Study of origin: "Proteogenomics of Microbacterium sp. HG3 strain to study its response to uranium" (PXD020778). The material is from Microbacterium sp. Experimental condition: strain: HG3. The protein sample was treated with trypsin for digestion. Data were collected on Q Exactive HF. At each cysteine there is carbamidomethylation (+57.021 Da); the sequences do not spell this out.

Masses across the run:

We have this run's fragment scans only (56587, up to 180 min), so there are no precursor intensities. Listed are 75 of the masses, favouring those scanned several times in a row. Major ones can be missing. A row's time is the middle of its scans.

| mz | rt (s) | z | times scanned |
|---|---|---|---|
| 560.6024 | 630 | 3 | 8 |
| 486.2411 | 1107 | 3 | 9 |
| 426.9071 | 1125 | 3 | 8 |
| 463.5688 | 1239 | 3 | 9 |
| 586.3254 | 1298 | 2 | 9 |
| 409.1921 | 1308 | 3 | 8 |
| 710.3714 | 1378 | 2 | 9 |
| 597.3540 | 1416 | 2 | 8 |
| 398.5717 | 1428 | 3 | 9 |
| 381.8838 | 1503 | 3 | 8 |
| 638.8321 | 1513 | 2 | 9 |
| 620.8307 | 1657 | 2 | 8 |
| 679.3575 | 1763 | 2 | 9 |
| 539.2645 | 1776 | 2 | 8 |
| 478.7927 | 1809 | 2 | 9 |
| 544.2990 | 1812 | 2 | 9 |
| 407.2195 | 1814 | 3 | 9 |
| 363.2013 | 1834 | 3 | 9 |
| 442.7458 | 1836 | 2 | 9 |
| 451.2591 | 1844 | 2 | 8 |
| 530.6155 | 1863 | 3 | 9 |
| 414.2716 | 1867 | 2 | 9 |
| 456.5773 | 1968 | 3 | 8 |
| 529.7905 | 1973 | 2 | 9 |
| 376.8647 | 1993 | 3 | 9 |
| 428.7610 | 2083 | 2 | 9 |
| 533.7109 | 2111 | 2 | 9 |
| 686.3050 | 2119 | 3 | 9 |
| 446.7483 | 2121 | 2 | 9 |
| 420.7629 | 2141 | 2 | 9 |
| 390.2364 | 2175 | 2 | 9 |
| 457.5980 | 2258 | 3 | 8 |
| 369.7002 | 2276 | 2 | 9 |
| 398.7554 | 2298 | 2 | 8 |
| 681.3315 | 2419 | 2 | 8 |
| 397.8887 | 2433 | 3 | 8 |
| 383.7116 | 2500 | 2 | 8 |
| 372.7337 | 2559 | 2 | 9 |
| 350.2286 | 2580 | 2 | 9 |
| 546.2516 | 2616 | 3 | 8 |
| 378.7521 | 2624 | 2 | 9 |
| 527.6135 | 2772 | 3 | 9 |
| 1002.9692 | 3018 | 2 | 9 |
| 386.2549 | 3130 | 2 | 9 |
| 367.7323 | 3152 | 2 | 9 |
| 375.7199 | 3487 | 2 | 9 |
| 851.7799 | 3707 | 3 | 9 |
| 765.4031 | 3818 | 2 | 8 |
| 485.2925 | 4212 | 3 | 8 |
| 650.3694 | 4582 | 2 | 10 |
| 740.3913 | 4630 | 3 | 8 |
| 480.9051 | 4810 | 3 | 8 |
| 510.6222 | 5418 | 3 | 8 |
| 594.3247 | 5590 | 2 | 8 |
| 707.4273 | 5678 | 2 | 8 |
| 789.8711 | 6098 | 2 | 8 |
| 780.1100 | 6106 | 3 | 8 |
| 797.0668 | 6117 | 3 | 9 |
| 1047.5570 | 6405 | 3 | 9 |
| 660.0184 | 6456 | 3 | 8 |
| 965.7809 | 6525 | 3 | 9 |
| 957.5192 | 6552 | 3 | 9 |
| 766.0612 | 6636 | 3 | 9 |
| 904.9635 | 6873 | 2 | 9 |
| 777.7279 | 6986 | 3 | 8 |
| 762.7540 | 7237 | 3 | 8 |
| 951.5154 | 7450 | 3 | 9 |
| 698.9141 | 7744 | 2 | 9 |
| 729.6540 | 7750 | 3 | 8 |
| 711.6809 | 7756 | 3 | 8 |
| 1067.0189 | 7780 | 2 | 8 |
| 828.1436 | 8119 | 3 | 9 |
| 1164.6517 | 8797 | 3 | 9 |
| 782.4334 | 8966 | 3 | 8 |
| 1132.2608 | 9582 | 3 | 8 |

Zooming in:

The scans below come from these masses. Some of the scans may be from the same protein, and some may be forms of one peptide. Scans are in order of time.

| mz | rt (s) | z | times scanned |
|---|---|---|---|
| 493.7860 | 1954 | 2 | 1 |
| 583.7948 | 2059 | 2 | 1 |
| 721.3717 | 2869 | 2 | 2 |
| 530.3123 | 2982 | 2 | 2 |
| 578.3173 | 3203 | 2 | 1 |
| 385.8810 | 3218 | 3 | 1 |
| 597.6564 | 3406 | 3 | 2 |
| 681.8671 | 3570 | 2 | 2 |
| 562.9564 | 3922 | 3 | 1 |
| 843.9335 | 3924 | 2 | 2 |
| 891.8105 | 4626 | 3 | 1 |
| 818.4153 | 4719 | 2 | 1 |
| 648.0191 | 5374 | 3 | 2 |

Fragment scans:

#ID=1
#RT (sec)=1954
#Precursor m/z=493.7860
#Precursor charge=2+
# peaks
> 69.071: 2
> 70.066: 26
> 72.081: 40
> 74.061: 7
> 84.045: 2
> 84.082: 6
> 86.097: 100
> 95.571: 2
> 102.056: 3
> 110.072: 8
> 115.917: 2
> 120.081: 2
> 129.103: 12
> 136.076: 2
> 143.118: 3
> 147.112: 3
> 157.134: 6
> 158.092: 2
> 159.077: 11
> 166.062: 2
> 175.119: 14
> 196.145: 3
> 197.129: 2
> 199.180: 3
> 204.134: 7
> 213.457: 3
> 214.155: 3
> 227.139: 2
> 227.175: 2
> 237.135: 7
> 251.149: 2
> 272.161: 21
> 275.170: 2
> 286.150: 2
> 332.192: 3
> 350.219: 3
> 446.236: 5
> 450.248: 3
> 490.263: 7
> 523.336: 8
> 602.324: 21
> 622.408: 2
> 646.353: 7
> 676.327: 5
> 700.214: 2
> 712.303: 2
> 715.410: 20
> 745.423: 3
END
Top hit: TGILGVNGAGK (99%)
From: ABC-F family ATP-binding cassette domain-containing protein (PWF71_05240, A0AAJ5VD99, Microbacterium maritypicum)
Identified fragments: 72.081 (immonium V), 74.061 (a1), 84.082 (immonium K-NH3), 86.097 (immonium L/I), 129.103 (y1-H2O), 147.112 (y1), 159.077 (b2), 199.180 (internal IL-CO), 204.134 (y2), 227.175 (internal IL), 272.161 (b3), 275.170 (y3), 332.192 (y4), 446.236 (y5), 602.324 (y7), 715.410 (y8)

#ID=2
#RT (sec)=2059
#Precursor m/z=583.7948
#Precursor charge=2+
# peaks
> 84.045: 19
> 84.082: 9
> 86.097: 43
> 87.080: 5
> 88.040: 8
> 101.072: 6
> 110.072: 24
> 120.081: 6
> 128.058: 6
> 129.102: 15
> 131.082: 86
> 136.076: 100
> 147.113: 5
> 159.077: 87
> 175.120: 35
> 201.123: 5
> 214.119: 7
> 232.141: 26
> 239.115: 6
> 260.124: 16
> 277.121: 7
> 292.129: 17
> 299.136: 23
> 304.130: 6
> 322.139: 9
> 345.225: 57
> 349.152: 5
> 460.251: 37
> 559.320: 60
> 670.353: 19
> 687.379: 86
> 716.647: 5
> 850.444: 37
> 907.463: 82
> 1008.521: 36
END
Top hit: SATGYQVDLGR (99%)
From: Diaminopimelate epimerase (dapF, A0ACD4B236, Microbacterium maritypicum)
Identified fragments: 84.045 (immonium Q-NH3), 86.097 (immonium L/I), 88.040 (immonium D), 101.072 (immonium Q), 131.082 (a2), 136.076 (immonium Y), 159.077 (b2), 175.120 (y1), 232.141 (y2), 260.124 (b3), 292.129 (internal YQ), 299.136 (b4-H2O), 304.130 (internal TGY-H2O), 322.139 (internal TGY), 345.225 (y3), 349.152 (internal GYQ), 460.251 (y4), 559.320 (y5), 670.353 (y6-NH3), 687.379 (y6), 850.444 (y7), 907.463 (y8), 1008.521 (y9)

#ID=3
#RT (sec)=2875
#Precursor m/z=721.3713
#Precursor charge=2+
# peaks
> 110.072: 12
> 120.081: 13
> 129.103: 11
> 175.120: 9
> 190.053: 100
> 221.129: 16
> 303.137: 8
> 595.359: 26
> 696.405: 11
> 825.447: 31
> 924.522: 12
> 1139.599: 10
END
Top hit: [Acetyl]-M[Oxidation]LNTVETPHLTK (99%)
Identified fragments: 110.072 (immonium H), 129.103 (y1-H2O), 190.053 (b1), 303.137 (b2), 595.359 (y5), 696.405 (y6), 825.447 (y7), 924.522 (y8), 1139.599 (y10)

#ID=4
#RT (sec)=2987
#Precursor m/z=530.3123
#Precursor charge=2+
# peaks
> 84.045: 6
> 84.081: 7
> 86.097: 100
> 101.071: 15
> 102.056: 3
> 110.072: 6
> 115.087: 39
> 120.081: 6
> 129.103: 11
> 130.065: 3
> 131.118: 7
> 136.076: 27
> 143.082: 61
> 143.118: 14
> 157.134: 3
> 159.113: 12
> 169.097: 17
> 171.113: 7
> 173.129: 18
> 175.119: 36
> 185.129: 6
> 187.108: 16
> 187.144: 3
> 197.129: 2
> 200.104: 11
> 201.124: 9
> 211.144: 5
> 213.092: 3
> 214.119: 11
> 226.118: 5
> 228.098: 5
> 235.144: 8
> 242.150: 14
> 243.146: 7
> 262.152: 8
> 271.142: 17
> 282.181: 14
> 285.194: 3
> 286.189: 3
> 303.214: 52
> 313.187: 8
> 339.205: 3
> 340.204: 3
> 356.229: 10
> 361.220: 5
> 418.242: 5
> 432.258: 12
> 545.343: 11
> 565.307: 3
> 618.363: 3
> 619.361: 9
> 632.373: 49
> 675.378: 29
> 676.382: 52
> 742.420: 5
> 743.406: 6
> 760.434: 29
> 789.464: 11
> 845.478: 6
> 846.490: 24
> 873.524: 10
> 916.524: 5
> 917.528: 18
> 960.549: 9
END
Top hit: VSLQSLAVSR (99%)
From: ABC-F family ATP-binding cassette domain-containing protein (PWF71_05240, A0AAJ5VD99, Microbacterium maritypicum)
Identified fragments: 84.045 (immonium Q-NH3), 86.097 (immonium L/I), 101.071 (immonium Q), 159.113 (a2), 169.097 (b2-H2O), 175.119 (y1), 187.108 (b2), 262.152 (y2), 282.181 (b3-H2O), 361.220 (y3), 432.258 (y4), 545.343 (y5), 632.373 (y6), 742.420 (y7-H2O), 743.406 (y7-NH3), 760.434 (y7), 873.524 (y8), 960.549 (y9)

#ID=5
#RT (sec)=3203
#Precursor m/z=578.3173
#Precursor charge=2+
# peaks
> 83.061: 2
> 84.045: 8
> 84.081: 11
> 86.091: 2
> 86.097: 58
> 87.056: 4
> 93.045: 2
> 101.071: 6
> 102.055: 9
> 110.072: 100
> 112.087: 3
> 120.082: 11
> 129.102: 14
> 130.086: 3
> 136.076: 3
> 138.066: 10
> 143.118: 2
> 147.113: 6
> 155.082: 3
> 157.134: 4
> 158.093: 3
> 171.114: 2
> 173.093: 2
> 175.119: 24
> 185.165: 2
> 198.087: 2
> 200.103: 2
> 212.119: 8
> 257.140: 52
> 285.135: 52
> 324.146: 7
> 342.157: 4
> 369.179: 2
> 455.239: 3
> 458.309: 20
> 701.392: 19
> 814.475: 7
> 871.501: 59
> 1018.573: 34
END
Top hit: HFGIGADGILR (98%)
From: Diaminopimelate epimerase (dapF, A0ACD4B236, Microbacterium maritypicum)
Identified fragments: 86.097 (immonium L/I), 110.072 (immonium H), 112.087 (immonium R-NH3), 120.082 (immonium F), 143.118 (internal GI-CO), 158.093 (y1-NH3), 171.114 (internal GI), 175.119 (y1), 257.140 (a2), 285.135 (b2), 324.146 (b3-H2O), 342.157 (b3), 455.239 (b4), 458.309 (y4), 701.392 (y7), 814.475 (y8), 871.501 (y9), 1018.573 (y10)

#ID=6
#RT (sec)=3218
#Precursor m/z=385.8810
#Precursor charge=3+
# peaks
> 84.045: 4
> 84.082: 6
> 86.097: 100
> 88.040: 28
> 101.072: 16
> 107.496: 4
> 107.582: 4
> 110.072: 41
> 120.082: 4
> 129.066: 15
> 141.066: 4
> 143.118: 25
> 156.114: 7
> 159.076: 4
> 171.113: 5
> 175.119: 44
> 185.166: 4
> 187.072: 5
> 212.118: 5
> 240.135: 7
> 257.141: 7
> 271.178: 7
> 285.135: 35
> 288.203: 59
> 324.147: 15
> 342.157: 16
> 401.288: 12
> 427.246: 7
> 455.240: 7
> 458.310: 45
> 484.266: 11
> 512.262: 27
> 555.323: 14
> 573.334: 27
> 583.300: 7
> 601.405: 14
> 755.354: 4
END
The same neutral mass as scan 5, in a different charge state and at about the same time. Recurring here: that scan's b2, b3, b4, y1 and y4.
Top hit: HFGIGADGILR (98%)
From: Diaminopimelate epimerase (dapF, A0ACD4B236, Microbacterium maritypicum)
Identified fragments: 86.097 (immonium L/I), 88.040 (immonium D), 101.072 (internal GA-CO), 110.072 (immonium H), 120.082 (immonium F), 129.066 (internal GA), 143.118 (internal GI-CO), 159.076 (internal AD-CO), 171.113 (internal GI), 175.119 (y1), 187.072 (internal AD), 257.141 (a2), 271.178 (y2-NH3), 285.135 (b2), 288.203 (y2), 324.147 (b3-H2O), 342.157 (b3), 401.288 (y3), 427.246 (y9-H2O(2+)), 455.240 (b4), 458.310 (y4), 484.266 (a5), 512.262 (b5), 555.323 (y5-H2O), 573.334 (y5), 583.300 (b6), 755.354 (b8)

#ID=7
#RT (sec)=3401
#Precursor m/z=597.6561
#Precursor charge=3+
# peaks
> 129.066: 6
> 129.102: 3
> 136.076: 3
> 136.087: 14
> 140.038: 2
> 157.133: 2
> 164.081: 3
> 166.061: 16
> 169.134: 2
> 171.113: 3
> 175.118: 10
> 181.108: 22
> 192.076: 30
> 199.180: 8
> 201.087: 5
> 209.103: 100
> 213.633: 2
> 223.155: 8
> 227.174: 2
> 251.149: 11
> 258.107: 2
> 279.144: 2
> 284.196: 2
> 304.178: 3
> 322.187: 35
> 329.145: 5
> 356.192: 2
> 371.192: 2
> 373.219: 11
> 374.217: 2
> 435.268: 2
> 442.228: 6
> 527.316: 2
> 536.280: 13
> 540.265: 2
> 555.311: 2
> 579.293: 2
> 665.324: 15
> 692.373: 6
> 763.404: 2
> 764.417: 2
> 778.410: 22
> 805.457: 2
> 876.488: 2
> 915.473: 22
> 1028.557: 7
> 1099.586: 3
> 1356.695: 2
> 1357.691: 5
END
Top hit: AHLLGAEALHLEYPTR (99%)
From: ABC-F family ATP-binding cassette domain-containing protein (PWF71_05240, A0AAJ5VD99, Microbacterium maritypicum)
Identified fragments: 129.066 (internal GA), 136.076 (immonium Y), 171.113 (internal LG), 175.118 (y1), 181.108 (a2), 199.180 (internal LL-CO), 201.087 (internal AE), 209.103 (b2), 223.155 (internal HL-CO), 227.174 (internal LL), 251.149 (internal HL), 258.107 (internal GAE), 284.196 (internal LLG), 304.178 (b3-H2O), 322.187 (b3), 329.145 (internal GAEA), 356.192 (y3-NH3), 371.192 (internal LGAE), 373.219 (y3), 435.268 (b4), 536.280 (y4), 665.324 (y5), 692.373 (b7), 763.404 (b8), 778.410 (y6), 876.488 (b9), 915.473 (y7), 1028.557 (y8), 1099.586 (y9), 1356.695 (y12)

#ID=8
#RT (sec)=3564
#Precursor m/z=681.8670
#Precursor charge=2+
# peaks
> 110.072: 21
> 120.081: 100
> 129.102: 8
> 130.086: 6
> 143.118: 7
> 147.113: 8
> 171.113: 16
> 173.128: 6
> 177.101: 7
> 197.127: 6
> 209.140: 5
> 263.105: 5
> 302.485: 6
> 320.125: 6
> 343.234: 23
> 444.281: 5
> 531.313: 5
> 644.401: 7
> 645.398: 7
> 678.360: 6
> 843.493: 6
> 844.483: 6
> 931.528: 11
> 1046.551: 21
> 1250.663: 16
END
Top hit: LGFDSAQLSTPVK (99%)
From: ABC-F family ATP-binding cassette domain-containing protein (PWF71_05240, A0AAJ5VD99, Microbacterium maritypicum)
Identified fragments: 120.081 (immonium F), 129.102 (y1-H2O), 130.086 (y1-NH3), 143.118 (a2), 147.113 (y1), 171.113 (b2), 197.127 (internal PV), 263.105 (internal FD), 320.125 (internal GFD), 343.234 (y3), 444.281 (y4), 531.313 (y5), 644.401 (y6), 843.493 (y8)

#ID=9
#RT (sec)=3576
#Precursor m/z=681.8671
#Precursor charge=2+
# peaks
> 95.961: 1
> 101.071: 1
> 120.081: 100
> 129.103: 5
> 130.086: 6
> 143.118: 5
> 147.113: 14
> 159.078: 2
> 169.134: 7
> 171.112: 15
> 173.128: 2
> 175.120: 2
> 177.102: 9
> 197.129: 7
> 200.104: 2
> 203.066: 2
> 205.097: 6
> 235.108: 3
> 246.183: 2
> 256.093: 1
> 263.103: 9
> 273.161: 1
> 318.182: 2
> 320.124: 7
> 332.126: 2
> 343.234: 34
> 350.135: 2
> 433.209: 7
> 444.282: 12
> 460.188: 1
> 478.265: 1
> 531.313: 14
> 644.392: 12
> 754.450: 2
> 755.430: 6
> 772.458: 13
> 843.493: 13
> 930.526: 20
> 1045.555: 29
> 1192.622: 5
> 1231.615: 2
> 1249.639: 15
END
The same precursor as scan 8 and at about the same time. Recurring here: that scan's b2, y1, y3, y4, y5, y6 and y8.
Top hit: LGFDSAQLSTPVK (99%)
From: ABC-F family ATP-binding cassette domain-containing protein (PWF71_05240, A0AAJ5VD99, Microbacterium maritypicum)
Identified fragments: 101.071 (immonium Q), 120.081 (immonium F), 129.103 (y1-H2O), 130.086 (y1-NH3), 143.118 (a2), 147.113 (y1), 159.078 (internal SA), 169.134 (internal PV-CO), 171.112 (b2), 177.102 (internal GF-CO), 197.129 (internal PV), 200.104 (internal AQ), 203.066 (internal DS), 205.097 (internal GF), 235.108 (internal FD-CO), 246.183 (y2), 263.103 (internal FD), 318.182 (b3), 320.124 (internal GFD), 332.126 (internal FDS-H2O), 343.234 (y3), 350.135 (internal FDS), 433.209 (b4), 444.282 (y4), 531.313 (y5), 644.392 (y6), 754.450 (y7-H2O), 755.430 (y7-NH3), 772.458 (y7), 843.493 (y8), 930.526 (y9), 1045.555 (y10), 1192.622 (y11), 1249.639 (y12)

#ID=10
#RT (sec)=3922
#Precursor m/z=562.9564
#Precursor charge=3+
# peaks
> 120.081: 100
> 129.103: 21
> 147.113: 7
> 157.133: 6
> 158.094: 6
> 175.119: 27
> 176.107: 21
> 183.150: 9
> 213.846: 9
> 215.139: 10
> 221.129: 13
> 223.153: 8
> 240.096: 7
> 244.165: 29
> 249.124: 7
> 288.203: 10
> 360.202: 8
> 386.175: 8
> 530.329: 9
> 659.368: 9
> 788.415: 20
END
Top hit: ISEQQAEIEELELR (90%)
From: ABC-F family ATP-binding cassette domain-containing protein (PWF71_05240, A0AAJ5VD99, Microbacterium maritypicum)
Identified fragments: 158.094 (y1-NH3), 175.119 (y1), 288.203 (y2), 530.329 (y4), 659.368 (y5), 788.415 (y6)

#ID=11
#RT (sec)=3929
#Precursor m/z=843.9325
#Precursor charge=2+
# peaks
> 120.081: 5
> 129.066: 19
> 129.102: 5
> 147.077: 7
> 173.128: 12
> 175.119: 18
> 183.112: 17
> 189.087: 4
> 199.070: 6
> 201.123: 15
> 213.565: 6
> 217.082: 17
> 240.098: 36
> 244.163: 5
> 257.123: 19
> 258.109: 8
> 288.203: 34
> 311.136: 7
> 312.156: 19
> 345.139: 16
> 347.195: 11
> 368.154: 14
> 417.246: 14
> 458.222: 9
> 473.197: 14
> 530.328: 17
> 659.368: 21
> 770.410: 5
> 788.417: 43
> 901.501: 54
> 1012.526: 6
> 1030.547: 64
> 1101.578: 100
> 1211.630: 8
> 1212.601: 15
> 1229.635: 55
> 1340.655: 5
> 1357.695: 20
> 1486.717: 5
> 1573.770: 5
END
Same neutral mass as scan 10, at another charge and at about the same time. Shared peaks include that scan's y1, y2, y4, y5 and y6.
Top hit: ISEQQAEIEELELR (99%)
From: ABC-F family ATP-binding cassette domain-containing protein (PWF71_05240, A0AAJ5VD99, Microbacterium maritypicum)
Identified fragments: 173.128 (a2), 175.119 (y1), 183.112 (b2-H2O), 189.087 (internal SE-CO), 199.070 (internal SE-H2O), 201.123 (b2), 217.082 (internal SE), 240.098 (internal EQ-H2O), 257.123 (internal QQ), 258.109 (internal EQ), 288.203 (y2), 312.156 (b3-H2O), 345.139 (internal SEQ), 417.246 (y3), 458.222 (b4), 473.197 (internal SEQQ), 530.328 (y4), 659.368 (y5), 770.410 (y6-H2O), 788.417 (y6), 901.501 (y7), 1012.526 (y8-H2O), 1030.547 (y8), 1101.578 (y9), 1211.630 (y10-H2O), 1212.601 (y10-NH3), 1229.635 (y10), 1340.655 (y11-NH3), 1357.695 (y11), 1573.770 (y13)

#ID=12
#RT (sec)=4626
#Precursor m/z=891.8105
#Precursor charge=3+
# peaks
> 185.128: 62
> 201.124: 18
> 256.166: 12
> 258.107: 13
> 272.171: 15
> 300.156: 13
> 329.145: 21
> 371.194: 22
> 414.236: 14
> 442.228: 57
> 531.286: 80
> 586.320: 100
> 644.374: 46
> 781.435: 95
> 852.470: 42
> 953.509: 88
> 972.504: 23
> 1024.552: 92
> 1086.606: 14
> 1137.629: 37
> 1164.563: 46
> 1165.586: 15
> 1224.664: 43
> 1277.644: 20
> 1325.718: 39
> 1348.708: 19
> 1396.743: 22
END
Top hit: AIADAIAQHDSALATSLATAHIAGVER (90%)
From: FadR family transcriptional regulator (NMQ05_16090, A0ACD4B4R3, Microbacterium maritypicum)
Identified fragments: 185.128 (b2), 201.124 (internal SL), 256.166 (b3), 258.107 (internal ADA), 300.156 (internal IAD), 371.194 (b4), 414.236 (a5), 442.228 (b5), 531.286 (y5), 644.374 (y6), 781.435 (y7), 852.470 (y8), 953.509 (y9), 1024.552 (y10), 1137.629 (y11), 1164.563 (b12), 1224.664 (y12), 1277.644 (b13), 1325.718 (y13), 1348.708 (b14), 1396.743 (y14)

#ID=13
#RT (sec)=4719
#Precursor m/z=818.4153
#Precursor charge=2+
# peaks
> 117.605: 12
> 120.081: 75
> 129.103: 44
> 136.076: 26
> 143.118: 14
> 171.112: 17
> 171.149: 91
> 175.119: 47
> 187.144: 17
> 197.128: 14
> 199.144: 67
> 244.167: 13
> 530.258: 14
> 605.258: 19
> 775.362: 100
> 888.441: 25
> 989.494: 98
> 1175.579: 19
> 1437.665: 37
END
Top hit: VVFDSVTLGIEEGDR (99%)
From: ABC-F family ATP-binding cassette domain-containing protein (PWF71_05240, A0AAJ5VD99, Microbacterium maritypicum)
Identified fragments: 120.081 (immonium F), 143.118 (internal LG-CO), 171.112 (internal LG), 171.149 (a2), 175.119 (y1), 199.144 (b2), 530.258 (b5-H2O), 605.258 (y5), 775.362 (y7), 888.441 (y8), 989.494 (y9), 1175.579 (y11), 1437.665 (y13)

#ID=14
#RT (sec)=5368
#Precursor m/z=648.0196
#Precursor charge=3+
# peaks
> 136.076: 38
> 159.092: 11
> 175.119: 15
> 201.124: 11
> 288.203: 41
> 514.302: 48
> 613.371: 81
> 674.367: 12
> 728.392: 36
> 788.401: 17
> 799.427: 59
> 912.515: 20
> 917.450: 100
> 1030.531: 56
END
Top hit: FRIDAANELIADVPEIR (99%)
From: ABC-F family ATP-binding cassette domain-containing protein (PWF71_05240, A0AAJ5VD99, Microbacterium maritypicum)
Identified fragments: 175.119 (y1), 288.203 (y2), 514.302 (y4), 613.371 (y5), 674.367 (b6), 728.392 (y6), 788.401 (b7), 799.427 (y7), 912.515 (y8), 917.450 (b8), 1030.531 (b9)

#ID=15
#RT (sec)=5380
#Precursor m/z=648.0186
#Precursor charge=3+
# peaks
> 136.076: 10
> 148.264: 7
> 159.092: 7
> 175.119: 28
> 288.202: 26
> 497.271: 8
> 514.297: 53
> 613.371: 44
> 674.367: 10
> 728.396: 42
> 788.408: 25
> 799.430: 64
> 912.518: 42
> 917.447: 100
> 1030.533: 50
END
The same precursor as scan 14 and at about the same time. Recurring here: scan 14's b9, y1, y2, y4, y5, y6, y7 and y8.
Top hit: FRIDAANELIADVPEIR (99%)
From: ABC-F family ATP-binding cassette domain-containing protein (PWF71_05240, A0AAJ5VD99, Microbacterium maritypicum)
Identified fragments: 175.119 (y1), 288.202 (y2), 497.271 (y4-NH3), 514.297 (y4), 613.371 (y5), 674.367 (b6), 728.396 (y6), 788.408 (b7), 799.430 (y7), 912.518 (y8), 917.447 (b8), 1030.533 (b9)

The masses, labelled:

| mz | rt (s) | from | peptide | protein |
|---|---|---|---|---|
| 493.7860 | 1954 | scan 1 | TGILGVNGAGK | ABC-F family ATP-binding cassette domain-containing protein (A0AAJ5VD99) |
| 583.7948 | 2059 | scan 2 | SATGYQVDLGR | dapF |
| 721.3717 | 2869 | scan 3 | [Acetyl]-M[Oxidation]LNTVETPHLTK | - |
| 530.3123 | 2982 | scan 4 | VSLQSLAVSR | ABC-F family ATP-binding cassette domain-containing protein (A0AAJ5VD99) |
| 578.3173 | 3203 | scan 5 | HFGIGADGILR | dapF |
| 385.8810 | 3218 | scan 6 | HFGIGADGILR | dapF |
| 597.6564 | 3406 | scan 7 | AHLLGAEALHLEYPTR | ABC-F family ATP-binding cassette domain-containing protein (A0AAJ5VD99) |
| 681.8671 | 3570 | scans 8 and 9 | LGFDSAQLSTPVK | ABC-F family ATP-binding cassette domain-containing protein (A0AAJ5VD99) |
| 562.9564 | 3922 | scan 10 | ISEQQAEIEELELR | ABC-F family ATP-binding cassette domain-containing protein (A0AAJ5VD99) |
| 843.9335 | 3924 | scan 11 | ISEQQAEIEELELR | ABC-F family ATP-binding cassette domain-containing protein (A0AAJ5VD99) |
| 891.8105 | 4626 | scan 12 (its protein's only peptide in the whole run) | AIADAIAQHDSALATSLATAHIAGVER | FadR family transcriptional regulator (A0ACD4B4R3) (rests on one peptide) |
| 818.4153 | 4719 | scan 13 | VVFDSVTLGIEEGDR | ABC-F family ATP-binding cassette domain-containing protein (A0AAJ5VD99) |
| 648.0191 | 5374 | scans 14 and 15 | FRIDAANELIADVPEIR | ABC-F family ATP-binding cassette domain-containing protein (A0AAJ5VD99) |

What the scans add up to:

- Scans 1, 4, 7, 8, 9, 10, 11, 13, 14 and 15: 7 peptides of ABC-F family ATP-binding cassette domain-containing protein (PWF71_05240, A0AAJ5VD99, Microbacterium maritypicum). These scans cover residues 2-32, 253-269, 272-281, 320-330, 405-417 and 585-598 of its 607 residues.
- Scans 2, 5 and 6: 2 peptides of Diaminopimelate epimerase (dapF, A0ACD4B236, Microbacterium maritypicum). These scans cover residues 38-48 and 124-134 of its 290 residues.